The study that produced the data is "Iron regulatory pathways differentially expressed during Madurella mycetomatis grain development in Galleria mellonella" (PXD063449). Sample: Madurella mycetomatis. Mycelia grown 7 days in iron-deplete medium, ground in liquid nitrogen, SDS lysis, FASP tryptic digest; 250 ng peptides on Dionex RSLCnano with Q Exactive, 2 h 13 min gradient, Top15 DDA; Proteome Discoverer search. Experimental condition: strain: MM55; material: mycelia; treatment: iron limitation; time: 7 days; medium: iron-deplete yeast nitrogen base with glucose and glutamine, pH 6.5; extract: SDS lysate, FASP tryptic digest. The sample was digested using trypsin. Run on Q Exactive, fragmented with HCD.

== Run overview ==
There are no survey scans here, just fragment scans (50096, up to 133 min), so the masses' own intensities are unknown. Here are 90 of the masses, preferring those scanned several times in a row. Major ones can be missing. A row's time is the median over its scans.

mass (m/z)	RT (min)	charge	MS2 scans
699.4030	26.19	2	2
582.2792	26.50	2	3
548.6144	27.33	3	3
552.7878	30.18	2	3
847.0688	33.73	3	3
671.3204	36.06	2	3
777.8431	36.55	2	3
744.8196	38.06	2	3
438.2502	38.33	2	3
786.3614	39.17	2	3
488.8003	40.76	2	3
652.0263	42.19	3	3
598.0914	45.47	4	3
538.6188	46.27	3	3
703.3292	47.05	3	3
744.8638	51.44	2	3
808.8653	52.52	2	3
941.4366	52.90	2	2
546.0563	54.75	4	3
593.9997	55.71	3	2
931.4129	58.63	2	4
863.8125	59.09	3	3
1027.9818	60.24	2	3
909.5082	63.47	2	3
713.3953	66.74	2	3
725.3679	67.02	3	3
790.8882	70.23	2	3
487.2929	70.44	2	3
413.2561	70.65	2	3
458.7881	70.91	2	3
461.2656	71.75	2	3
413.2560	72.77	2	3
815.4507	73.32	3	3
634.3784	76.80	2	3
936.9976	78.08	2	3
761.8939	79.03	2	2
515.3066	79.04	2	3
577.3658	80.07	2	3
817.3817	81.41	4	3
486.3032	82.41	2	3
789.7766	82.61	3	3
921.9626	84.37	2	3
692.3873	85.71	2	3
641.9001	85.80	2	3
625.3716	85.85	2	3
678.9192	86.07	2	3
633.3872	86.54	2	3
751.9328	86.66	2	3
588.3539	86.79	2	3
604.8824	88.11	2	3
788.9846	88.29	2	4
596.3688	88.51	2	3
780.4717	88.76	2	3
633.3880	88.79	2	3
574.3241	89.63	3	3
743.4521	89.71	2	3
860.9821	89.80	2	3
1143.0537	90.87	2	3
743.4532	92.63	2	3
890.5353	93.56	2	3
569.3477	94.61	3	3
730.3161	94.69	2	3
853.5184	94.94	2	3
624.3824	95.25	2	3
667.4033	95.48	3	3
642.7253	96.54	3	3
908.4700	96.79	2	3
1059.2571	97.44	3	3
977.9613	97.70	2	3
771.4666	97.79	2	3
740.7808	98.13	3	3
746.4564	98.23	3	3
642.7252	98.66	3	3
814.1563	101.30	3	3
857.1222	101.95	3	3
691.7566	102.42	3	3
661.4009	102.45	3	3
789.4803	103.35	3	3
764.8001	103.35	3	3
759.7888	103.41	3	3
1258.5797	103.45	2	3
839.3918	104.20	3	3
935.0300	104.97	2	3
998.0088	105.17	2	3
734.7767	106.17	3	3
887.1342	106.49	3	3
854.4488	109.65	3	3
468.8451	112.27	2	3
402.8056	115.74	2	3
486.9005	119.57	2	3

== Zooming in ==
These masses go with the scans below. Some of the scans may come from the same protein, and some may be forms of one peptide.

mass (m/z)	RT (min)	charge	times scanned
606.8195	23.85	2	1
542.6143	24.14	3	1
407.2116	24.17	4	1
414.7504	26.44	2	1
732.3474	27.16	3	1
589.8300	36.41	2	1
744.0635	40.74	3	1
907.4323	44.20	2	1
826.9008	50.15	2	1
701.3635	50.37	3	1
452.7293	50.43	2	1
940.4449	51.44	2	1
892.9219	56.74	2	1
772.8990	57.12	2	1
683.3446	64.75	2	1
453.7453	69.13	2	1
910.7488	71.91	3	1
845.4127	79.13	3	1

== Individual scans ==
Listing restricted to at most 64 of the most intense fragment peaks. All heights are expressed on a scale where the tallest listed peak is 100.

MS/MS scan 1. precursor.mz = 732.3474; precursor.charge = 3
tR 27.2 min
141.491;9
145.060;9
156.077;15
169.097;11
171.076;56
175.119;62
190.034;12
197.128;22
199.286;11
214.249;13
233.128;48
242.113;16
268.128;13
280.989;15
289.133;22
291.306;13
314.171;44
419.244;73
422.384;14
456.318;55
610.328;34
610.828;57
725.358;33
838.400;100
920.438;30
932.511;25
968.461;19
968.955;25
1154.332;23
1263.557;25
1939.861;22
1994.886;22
ID: STAPYPEDDMRGPHLNPAAR (90%)
Source protein: Chitin synthase regulatory factor 4 (MMYC01_208620, A0A175VU29)
Annotation: 171.076: b2-H2O, 175.119: y1, 242.113: b3-H2O, 610.328: y11²⁺, 725.358: y13²⁺, 838.400: y15²⁺, 932.511: y9, 968.461: y17²⁺, 968.955: y17²⁺+i

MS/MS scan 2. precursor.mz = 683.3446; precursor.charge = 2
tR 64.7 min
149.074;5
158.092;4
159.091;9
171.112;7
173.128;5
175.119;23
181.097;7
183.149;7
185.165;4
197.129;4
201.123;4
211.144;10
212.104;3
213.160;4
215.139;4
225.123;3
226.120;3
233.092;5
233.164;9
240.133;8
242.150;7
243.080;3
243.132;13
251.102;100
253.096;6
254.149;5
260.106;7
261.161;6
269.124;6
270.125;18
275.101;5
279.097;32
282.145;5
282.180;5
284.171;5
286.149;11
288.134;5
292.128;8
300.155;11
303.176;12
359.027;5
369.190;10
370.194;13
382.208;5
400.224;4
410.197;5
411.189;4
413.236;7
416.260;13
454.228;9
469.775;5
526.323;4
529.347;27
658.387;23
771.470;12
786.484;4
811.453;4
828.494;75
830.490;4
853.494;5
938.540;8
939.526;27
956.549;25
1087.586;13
ID: DYMQGLELIQR (99%)
Source protein: Chitin synthase regulatory factor 4 (MMYC01_208620, A0A175VU29)
Annotation: 158.092: y1-NH3, 171.112: internal GL, 175.119: y1, 215.139: internal LE-CO, 225.123: internal LE-H2O, 242.150: internal IQ, 243.132: internal LE, 251.102: a2, 260.106: internal MQ, 279.097: b2, 282.145: internal GLE-H2O, 286.149: y2-NH3, 300.155: internal GLE, 303.176: y2, 413.236: internal GLEL, 416.260: y3, 469.775: y8-H2O²⁺, 529.347: y4, 658.387: y5, 771.470: y6, 811.453: y7-NH3, 828.494: y7, 938.540: y8-H2O, 939.526: y8-NH3, 956.549: y8, 1087.586: y9

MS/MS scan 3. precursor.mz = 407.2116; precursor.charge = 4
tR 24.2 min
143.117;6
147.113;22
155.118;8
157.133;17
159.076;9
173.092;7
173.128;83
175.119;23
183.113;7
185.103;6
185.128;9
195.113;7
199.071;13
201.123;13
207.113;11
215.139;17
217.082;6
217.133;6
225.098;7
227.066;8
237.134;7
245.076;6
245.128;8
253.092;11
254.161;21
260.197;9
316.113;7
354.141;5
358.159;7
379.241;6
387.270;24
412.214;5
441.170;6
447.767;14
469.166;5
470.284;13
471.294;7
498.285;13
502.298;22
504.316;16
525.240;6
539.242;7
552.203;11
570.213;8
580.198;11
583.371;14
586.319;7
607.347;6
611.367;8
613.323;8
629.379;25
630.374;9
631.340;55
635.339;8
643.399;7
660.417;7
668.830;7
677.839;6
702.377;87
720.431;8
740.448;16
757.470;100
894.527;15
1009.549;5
ID: ASLEDTDHPRPFIK (99%)
Source protein: MICOS complex subunit MIC60 (MMYC01_200350, A0A175WHY0)
Annotation: 147.113: y1, 159.076: b2, 260.197: y2, 354.141: internal TDH, 358.159: internal LED, 379.241: y6²⁺, 447.767: y7²⁺, 469.166: internal DTDH, 504.316: y4, 611.367: internal PRPFI, 613.323: y10²⁺, 660.417: y5, 668.830: y11-H2O²⁺, 677.839: y11²⁺, 740.448: y6-NH3, 757.470: y6, 894.527: y7, 1009.549: y8

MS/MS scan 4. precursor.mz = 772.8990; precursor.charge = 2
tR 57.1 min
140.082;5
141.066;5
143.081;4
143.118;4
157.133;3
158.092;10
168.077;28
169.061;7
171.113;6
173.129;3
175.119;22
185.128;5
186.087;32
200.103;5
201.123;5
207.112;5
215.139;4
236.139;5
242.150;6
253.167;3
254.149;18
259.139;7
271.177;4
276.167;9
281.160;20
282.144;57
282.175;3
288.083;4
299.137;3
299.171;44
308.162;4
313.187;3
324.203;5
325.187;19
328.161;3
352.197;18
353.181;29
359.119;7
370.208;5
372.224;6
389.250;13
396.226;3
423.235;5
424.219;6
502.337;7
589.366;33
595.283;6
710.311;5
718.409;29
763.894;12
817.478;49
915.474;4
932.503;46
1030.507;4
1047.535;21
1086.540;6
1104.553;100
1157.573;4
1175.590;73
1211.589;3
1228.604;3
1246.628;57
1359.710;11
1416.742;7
ID: QGLAAGDDVESILTR (99%)
Source protein: MICOS complex subunit MIC60 (MMYC01_200350, A0A175WHY0)
Annotation: 143.081: internal AA, 143.118: internal GL-CO, 157.133: internal LA-CO, 158.092: a2, 168.077: b2-H2O, 169.061: b2-NH3, 171.113: internal GL, 173.129: internal SI-CO, 175.119: y1, 185.128: internal LA, 186.087: b2, 200.103: internal AAG, 201.123: internal SI, 215.139: internal LT, 242.150: internal GLA, 259.139: y2-NH3, 271.177: a3, 276.167: y2, 281.160: b3-H2O, 282.144: b3-NH3, 288.083: internal GDD, 299.171: b3, 313.187: internal GLAA, 352.197: b4-H2O, 353.181: b4-NH3, 359.119: internal AGDD, 370.208: b4, 372.224: y3-NH3, 389.250: y3, 423.235: b5-H2O, 424.219: b5-NH3, 502.337: y4, 589.366: y5, 595.283: b7-H2O, 710.311: b8-H2O, 718.409: y6, 763.894: prec-H2O²⁺, 817.478: y7, 915.474: y8-NH3, 932.503: y8, 1030.507: y9-NH3, 1047.535: y9, 1086.540: y10-H2O, 1104.553: y10, 1157.573: y11-H2O, 1175.590: y11, 1246.628: y12, 1359.710: y13, 1416.742: y14

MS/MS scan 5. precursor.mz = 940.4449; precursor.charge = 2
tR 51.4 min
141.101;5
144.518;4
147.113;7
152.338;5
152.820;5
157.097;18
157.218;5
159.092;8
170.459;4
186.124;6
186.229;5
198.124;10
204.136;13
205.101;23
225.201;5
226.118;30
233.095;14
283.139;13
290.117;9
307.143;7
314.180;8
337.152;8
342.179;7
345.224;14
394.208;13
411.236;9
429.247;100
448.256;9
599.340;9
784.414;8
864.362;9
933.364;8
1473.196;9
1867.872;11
ID: TMGQGPATFEEMGIPQGK picked at isotope +1 (90%)
Source protein: Chitin synthase regulatory factor 4 (MMYC01_208620, A0A175VU29)
Annotation: 147.113: y1, 186.124: y2-H2O, 198.124: internal PQ-CO, 204.136: y2, 205.101: a2, 226.118: internal PQ, 233.095: b2, 283.139: internal QGP, 290.117: b3, 314.180: y3-H2O, 411.236: y4-H2O, 429.247: y4

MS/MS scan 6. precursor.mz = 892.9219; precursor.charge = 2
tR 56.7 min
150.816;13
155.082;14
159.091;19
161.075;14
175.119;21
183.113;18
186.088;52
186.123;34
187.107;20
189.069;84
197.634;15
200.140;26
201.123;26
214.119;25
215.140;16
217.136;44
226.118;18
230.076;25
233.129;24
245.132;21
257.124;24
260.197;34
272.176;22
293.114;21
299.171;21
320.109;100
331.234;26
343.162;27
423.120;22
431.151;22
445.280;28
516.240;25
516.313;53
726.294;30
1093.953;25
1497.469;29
ID: MGMLYENSNDIANAIK picked at isotope +1 (90%)
Source protein: Chitin synthase regulatory factor 4 (MMYC01_208620, A0A175VU29)
Annotation: 161.075: a2, 189.069: b2, 257.124: internal ANA, 260.197: y2, 299.171: internal IAN, 320.109: b3, 331.234: y3, 343.162: internal NDI, 431.151: internal NSND, 445.280: y4, 516.313: y5

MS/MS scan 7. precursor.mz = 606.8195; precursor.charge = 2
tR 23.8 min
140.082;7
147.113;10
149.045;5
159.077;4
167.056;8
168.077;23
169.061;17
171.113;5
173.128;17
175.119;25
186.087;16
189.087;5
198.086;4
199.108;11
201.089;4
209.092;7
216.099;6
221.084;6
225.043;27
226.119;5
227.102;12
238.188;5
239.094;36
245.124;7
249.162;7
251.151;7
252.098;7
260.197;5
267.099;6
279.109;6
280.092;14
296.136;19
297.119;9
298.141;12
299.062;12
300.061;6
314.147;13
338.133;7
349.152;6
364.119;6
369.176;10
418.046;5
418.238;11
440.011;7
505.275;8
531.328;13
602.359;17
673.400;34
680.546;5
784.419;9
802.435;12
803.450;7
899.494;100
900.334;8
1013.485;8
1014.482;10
ID: QGQPEAALGVSR (99%)
Source protein: Chitin synthase regulatory factor 4 (MMYC01_208620, A0A175VU29)
Annotation: 168.077: b2-H2O, 169.061: b2-NH3, 171.113: internal LG, 175.119: y1, 186.087: b2, 199.108: internal PE-CO, 201.089: internal EA, 209.092: internal PE-H2O, 226.119: internal QP, 227.102: internal PE, 245.124: y2-NH3, 296.136: b3-H2O, 297.119: b3-NH3, 298.141: internal PEA, 314.147: b3, 369.176: internal PEAA, 418.238: y4, 505.275: y10-H2O²⁺, 531.328: y5, 602.359: y6, 673.400: y7, 784.419: y8-H2O, 802.435: y8, 899.494: y9

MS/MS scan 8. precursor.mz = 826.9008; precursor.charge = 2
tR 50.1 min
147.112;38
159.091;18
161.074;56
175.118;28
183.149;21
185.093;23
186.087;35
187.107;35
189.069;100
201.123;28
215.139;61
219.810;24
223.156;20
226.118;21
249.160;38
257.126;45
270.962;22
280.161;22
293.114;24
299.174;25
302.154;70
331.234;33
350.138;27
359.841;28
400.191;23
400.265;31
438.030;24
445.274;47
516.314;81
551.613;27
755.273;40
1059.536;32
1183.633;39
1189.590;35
ID: GMLYENSNDIANAIK (99%)
Source protein: Chitin synthase regulatory factor 4 (MMYC01_208620, A0A175VU29)
Annotation: 147.112: y1, 161.074: a2, 189.069: b2, 257.126: internal ANA, 302.154: b3, 331.234: y3, 445.274: y4, 516.314: y5, 1059.536: y10

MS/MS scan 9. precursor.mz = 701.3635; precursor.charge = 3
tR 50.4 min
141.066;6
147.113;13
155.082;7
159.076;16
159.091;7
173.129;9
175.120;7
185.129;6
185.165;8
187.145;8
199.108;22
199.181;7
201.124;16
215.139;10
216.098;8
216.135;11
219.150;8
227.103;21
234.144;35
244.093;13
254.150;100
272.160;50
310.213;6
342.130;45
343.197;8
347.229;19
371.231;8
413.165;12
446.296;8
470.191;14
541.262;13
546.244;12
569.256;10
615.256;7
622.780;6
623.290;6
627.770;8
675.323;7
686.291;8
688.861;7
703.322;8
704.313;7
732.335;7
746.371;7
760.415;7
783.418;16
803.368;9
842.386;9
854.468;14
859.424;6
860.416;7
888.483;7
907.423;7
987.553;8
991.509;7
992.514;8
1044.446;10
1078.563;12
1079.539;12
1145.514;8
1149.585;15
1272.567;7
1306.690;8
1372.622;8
ID: ASLLPEDAGVASHASSYVLSK (99%)
Source protein: MICOS complex subunit MIC60 (MMYC01_200350, A0A175WHY0)
Annotation: 141.066: b2-H2O, 147.113: y1, 159.076: b2, 173.129: internal SL-CO, 199.108: internal PE-CO, 201.124: internal SL, 215.139: y4-NH3²⁺, 216.135: y2-H2O, 227.103: internal PE, 234.144: y2, 244.093: internal DAG, 254.150: b3-H2O, 272.160: b3, 342.130: internal PED, 347.229: y3, 413.165: internal PEDA, 446.296: y4, 470.191: internal PEDAG, 569.256: internal PEDAGV, 688.861: y14²⁺, 746.371: y15²⁺, 783.418: y7, 854.468: y8, 859.424: y17²⁺, 991.509: y9, 992.514: y9+i, 1078.563: y10, 1149.585: y11

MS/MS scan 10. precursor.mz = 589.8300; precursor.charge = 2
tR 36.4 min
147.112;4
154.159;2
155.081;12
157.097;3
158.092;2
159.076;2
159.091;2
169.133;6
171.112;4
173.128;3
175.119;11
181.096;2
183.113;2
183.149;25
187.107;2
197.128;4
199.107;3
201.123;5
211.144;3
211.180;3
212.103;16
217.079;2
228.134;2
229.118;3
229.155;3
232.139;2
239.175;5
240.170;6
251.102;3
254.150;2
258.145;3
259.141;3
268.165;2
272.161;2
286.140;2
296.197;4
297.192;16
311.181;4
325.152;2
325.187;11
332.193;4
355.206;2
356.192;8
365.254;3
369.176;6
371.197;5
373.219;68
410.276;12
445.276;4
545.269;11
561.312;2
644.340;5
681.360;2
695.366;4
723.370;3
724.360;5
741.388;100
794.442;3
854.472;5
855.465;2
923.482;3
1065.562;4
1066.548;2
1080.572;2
ID: LGGPIPVGDPTR (99%)
Source protein: Chitin synthase regulatory factor 4 (MMYC01_208620, A0A175VU29)
Annotation: 155.081: internal GP, 157.097: internal VG, 158.092: y1-NH3, 169.133: internal PV-CO, 171.112: b2, 175.119: y1, 181.096: internal PT-H2O, 183.149: internal PI-CO, 197.128: internal PV, 199.107: internal PT, 211.144: internal PI, 212.103: internal GGP, 228.134: b3, 254.150: internal PVG, 259.141: y2-NH3, 268.165: internal GPI, 297.192: a4, 325.187: b4, 355.206: y3-H2O, 356.192: y3-NH3, 369.176: internal PVGD, 371.197: y7²⁺, 373.219: y3, 545.269: y5, 644.340: y6, 724.360: y7-NH3, 741.388: y7, 854.472: y8, 1065.562: y11

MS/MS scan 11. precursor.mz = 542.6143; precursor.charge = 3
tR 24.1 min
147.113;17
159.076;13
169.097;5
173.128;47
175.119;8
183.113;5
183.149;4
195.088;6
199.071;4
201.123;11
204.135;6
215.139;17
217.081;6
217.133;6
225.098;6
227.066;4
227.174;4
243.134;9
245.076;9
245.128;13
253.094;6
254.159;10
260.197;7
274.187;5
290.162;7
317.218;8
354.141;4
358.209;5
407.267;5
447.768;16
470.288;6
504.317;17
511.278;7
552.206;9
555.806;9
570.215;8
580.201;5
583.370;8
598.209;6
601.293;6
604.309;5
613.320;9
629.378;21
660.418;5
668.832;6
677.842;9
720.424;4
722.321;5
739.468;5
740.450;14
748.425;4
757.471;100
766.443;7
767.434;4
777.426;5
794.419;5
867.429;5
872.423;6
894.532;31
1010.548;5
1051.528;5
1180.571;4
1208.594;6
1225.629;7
Same neutral mass as scan 3, in a different charge state and at about the same time. Recurring here: that scan's y2, y4, y5, y6, y7, y7²⁺, y10²⁺ and y11²⁺.
ID: ASLEDTDHPRPFIK (99%)
Source protein: MICOS complex subunit MIC60 (MMYC01_200350, A0A175WHY0)
Annotation: 147.113: y1, 159.076: b2, 173.128: internal SL-CO, 183.113: internal SL-H2O, 199.071: internal DT-H2O, 201.123: internal SL, 204.135: y3²⁺, 215.139: internal LE-CO, 217.081: internal DT, 217.133: internal PF-CO, 225.098: internal DH-CO, 227.066: internal ED-H2O, 243.134: internal LE, 245.076: internal ED, 245.128: internal PF, 253.094: internal DH, 254.159: internal PR, 260.197: y2, 354.141: internal TDH, 407.267: y3, 447.768: y7²⁺, 504.317: y4, 555.806: y9²⁺, 604.309: y10-H2O²⁺, 613.320: y10²⁺, 660.418: y5, 668.832: y11-H2O²⁺, 677.842: y11²⁺, 740.450: y6-NH3, 757.471: y6, 894.532: y7, 1225.629: y10

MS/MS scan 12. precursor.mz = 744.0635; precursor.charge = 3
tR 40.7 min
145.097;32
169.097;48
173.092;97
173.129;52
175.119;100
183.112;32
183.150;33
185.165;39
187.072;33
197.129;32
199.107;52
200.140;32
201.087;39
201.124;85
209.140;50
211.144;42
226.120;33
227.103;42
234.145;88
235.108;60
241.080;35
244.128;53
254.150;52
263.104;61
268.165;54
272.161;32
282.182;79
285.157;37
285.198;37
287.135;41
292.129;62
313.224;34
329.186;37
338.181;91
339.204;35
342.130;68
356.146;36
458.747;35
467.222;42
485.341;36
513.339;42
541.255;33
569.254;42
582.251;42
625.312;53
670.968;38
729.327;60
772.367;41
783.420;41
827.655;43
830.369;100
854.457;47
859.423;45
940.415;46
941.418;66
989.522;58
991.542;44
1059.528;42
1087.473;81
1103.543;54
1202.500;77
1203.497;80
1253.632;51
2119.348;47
Compared with scan 9, the neutral mass is about 128.10 Da heavier. The peaks in common include that scan's y2, y7 and y17²⁺.
ID: KASLLPEDAGVASHASSYVLSK (60%) / something else (40%)
Source protein: MICOS complex subunit MIC60 (MMYC01_200350, A0A175WHY0), if the peptide is right
Annotation: 183.112: b2-NH3, 200.140: b2, 234.145: y2, 485.341: a5, 513.339: b5, 783.420: y7, 854.457: b8, 859.423: y17²⁺

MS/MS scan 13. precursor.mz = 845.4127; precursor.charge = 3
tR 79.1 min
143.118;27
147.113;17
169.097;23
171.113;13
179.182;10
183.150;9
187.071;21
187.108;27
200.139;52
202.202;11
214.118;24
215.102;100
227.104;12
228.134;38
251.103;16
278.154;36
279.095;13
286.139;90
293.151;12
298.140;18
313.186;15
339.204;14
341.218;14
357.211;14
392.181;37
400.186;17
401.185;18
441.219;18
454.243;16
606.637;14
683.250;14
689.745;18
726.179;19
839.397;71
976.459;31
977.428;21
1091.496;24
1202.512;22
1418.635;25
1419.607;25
ID: VDAVNILDYLAQQDHPEATYMK (90%)
Source protein: Chitin synthase regulatory factor 4 (MMYC01_208620, A0A175VU29)
Annotation: 143.118: internal AV-CO, 147.113: y1, 171.113: internal AV, 187.071: internal DA, 187.108: a2, 200.139: internal NI-CO, 214.118: internal VN, 215.102: b2, 227.104: internal PE, 228.134: internal NI, 251.103: internal DY-CO, 278.154: y2, 279.095: internal DY, 286.139: b3, 298.140: internal PEA, 313.186: internal LAQ, 341.218: internal NIL, 392.181: internal LDY, 441.219: y3, 839.397: y7, 976.459: y8, 1091.496: y9, 1202.512: y10-NH3, 1418.635: y12

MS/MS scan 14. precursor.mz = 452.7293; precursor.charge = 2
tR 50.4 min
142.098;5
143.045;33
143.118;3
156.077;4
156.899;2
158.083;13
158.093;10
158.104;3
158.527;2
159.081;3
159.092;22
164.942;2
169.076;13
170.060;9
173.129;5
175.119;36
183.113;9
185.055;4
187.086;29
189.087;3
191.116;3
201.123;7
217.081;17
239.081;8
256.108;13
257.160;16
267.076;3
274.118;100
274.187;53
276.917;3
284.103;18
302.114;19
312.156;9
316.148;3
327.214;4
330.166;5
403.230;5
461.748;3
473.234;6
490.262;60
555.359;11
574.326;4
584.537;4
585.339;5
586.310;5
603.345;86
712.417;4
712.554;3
ID: DWLSEVR (99%)
Source protein: MICOS complex subunit MIC60 (MMYC01_200350, A0A175WHY0)
Annotation: 158.093: y1-NH3, 159.092: imm. W, 173.129: internal LS-CO, 175.119: y1, 183.113: internal LS-H2O, 189.087: internal SE-CO, 201.123: internal LS, 217.081: internal SE, 257.160: y2-NH3, 274.118: a2, 274.187: y2, 284.103: b2-H2O, 302.114: b2, 312.156: internal LSE-H2O, 316.148: internal SEV, 330.166: internal LSE, 403.230: y3, 473.234: y4-NH3, 490.262: y4, 585.339: y5-H2O, 603.345: y5

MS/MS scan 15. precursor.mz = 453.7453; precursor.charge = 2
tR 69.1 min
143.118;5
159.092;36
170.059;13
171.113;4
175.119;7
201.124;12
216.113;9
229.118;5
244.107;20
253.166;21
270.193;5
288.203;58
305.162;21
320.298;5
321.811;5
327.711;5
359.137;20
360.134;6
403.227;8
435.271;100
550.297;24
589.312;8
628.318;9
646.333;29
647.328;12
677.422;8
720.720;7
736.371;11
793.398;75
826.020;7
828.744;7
ID: LGFWVER (85%) / IGWDLRF (10%)
The evidence is split between these peptides.
Source protein: Uncharacterized protein (MMYC01_202191, A0A175WFB2)
Annotation for the leading candidate: 143.118: a2, 159.092: imm. W, 171.113: b2, 175.119: y1, 403.227: y3, 589.312: y4, 736.371: y5, 793.398: y6

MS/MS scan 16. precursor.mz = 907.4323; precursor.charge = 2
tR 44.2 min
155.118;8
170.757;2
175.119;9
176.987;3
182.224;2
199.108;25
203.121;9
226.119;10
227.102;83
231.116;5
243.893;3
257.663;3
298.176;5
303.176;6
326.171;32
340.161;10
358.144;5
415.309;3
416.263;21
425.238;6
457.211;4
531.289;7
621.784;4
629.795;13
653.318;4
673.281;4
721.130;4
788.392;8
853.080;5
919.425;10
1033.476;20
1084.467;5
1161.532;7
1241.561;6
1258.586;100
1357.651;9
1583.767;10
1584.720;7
ID: VMPEVPQNMQEDIQR (99%)
Source protein: Chitin synthase regulatory factor 4 (MMYC01_208620, A0A175VU29)
Annotation: 175.119: y1, 199.108: internal PE-CO, 203.121: a2, 226.119: internal PQ, 227.102: internal PE, 231.116: b2, 303.176: y2, 326.171: internal PEV, 340.161: internal PQN, 358.144: internal MPE, 416.263: y3, 457.211: b4, 531.289: y4, 629.795: y10²⁺, 788.392: y6, 919.425: y7, 1033.476: y8, 1161.532: y9, 1241.561: y10-NH3, 1258.586: y10, 1357.651: y11, 1583.767: y13

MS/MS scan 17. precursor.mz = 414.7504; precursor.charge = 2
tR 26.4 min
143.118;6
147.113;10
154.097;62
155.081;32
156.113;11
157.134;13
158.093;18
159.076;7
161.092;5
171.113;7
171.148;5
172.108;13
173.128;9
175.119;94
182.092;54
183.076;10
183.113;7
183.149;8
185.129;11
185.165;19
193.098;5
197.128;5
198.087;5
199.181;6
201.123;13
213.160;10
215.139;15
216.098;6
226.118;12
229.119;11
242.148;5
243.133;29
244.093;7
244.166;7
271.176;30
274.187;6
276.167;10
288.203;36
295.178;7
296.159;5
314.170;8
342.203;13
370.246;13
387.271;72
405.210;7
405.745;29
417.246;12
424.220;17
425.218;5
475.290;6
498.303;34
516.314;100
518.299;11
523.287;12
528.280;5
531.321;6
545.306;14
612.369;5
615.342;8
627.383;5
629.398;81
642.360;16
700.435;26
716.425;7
ID: QALEVIR (98%)
Source protein: MICOS complex subunit MIC60 (MMYC01_200350, A0A175WHY0)
Annotation: 157.134: internal AL-CO, 158.093: y1-NH3, 172.108: a2, 175.119: y1, 182.092: b2-H2O, 183.076: b2-NH3, 185.129: internal AL, 185.165: internal VI-CO, 201.123: internal EV-CO, 213.160: internal VI, 215.139: internal LE-CO, 229.119: internal EV, 243.133: internal LE, 271.176: y2-NH3, 288.203: y2, 295.178: b3-H2O, 296.159: b3-NH3, 314.170: internal ALE, 342.203: internal LEV, 370.246: y3-NH3, 387.271: y3, 405.745: prec-H2O²⁺, 424.220: b4-H2O, 498.303: y4-H2O, 516.314: y4, 523.287: b5-H2O, 612.369: y5-NH3, 629.398: y5, 700.435: y6

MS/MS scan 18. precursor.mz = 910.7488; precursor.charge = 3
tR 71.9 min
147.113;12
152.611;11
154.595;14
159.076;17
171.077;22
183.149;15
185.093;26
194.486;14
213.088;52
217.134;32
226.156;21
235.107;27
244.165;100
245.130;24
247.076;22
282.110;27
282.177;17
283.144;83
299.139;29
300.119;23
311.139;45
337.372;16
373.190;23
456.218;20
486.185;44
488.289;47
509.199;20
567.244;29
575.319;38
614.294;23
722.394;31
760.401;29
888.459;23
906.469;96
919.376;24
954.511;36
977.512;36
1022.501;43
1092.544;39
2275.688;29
ID: DFKPFQTSAPDSADMDAPSFSPFPK (90%)
Source protein: Chitin synthase regulatory factor 4 (MMYC01_208620, A0A175VU29)
Annotation: 147.113: y1, 159.076: internal SA, 185.093: internal PS, 213.088: internal PD, 217.134: internal PF-CO, 226.156: y2-H2O, 235.107: a2, 244.165: y2, 245.130: internal PF, 247.076: internal DM, 282.110: internal PDS-H2O, 300.119: internal PDS, 373.190: b3-H2O, 486.185: internal PDSAD, 488.289: y4, 575.319: y5, 722.394: y6, 888.459: y8-H2O, 906.469: y8, 977.512: y9, 1022.501: b9, 1092.544: y10

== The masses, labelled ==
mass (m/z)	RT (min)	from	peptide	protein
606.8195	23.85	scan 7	QGQPEAALGVSR	Chitin synthase regulatory factor 4 (A0A175VU29)
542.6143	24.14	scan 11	ASLEDTDHPRPFIK	MICOS complex subunit MIC60 (A0A175WHY0)
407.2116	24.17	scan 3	ASLEDTDHPRPFIK	MICOS complex subunit MIC60 (A0A175WHY0)
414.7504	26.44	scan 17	QALEVIR	MICOS complex subunit MIC60 (A0A175WHY0)
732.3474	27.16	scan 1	STAPYPEDDMRGPHLNPAAR	Chitin synthase regulatory factor 4 (A0A175VU29)
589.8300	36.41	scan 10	LGGPIPVGDPTR	Chitin synthase regulatory factor 4 (A0A175VU29)
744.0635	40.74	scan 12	KASLLPEDAGVASHASSYVLSK (uncertain)	MICOS complex subunit MIC60 (A0A175WHY0), if the peptide is right
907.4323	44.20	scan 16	VMPEVPQNMQEDIQR	Chitin synthase regulatory factor 4 (A0A175VU29)
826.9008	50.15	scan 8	GMLYENSNDIANAIK	Chitin synthase regulatory factor 4 (A0A175VU29)
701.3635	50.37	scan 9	ASLLPEDAGVASHASSYVLSK	MICOS complex subunit MIC60 (A0A175WHY0)
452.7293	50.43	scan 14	DWLSEVR	MICOS complex subunit MIC60 (A0A175WHY0)
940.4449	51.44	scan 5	TMGQGPATFEEMGIPQGK picked at isotope +1	Chitin synthase regulatory factor 4 (A0A175VU29)
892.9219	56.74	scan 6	MGMLYENSNDIANAIK picked at isotope +1	Chitin synthase regulatory factor 4 (A0A175VU29)
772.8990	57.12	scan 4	QGLAAGDDVESILTR	MICOS complex subunit MIC60 (A0A175WHY0)
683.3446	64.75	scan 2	DYMQGLELIQR	Chitin synthase regulatory factor 4 (A0A175VU29)
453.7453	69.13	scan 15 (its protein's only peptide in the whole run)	LGFWVER	Uncharacterized protein (A0A175WFB2) (rests on one peptide)
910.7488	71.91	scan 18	DFKPFQTSAPDSADMDAPSFSPFPK	Chitin synthase regulatory factor 4 (A0A175VU29)
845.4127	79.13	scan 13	VDAVNILDYLAQQDHPEATYMK	Chitin synthase regulatory factor 4 (A0A175VU29)

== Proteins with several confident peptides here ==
- Scans 1, 2, 5, 6, 7, 8, 10, 13, 16 and 18: 10 peptides of Chitin synthase regulatory factor 4 (MMYC01_208620, A0A175VU29). These scans cover residues 29-43, 71-95, 171-192, 229-244, 275-285, 373-384, 561-580, 659-670 and 815-832 of its 840 residues.
- Scans 3, 4, 9, 11, 14 and 17: 5 peptides of MICOS complex subunit MIC60 (MMYC01_200350, A0A175WHY0). These scans cover residues 522-535, 586-606, 612-626, 656-662 and 669-675 of its 686 residues. Scan 12 may belong here too.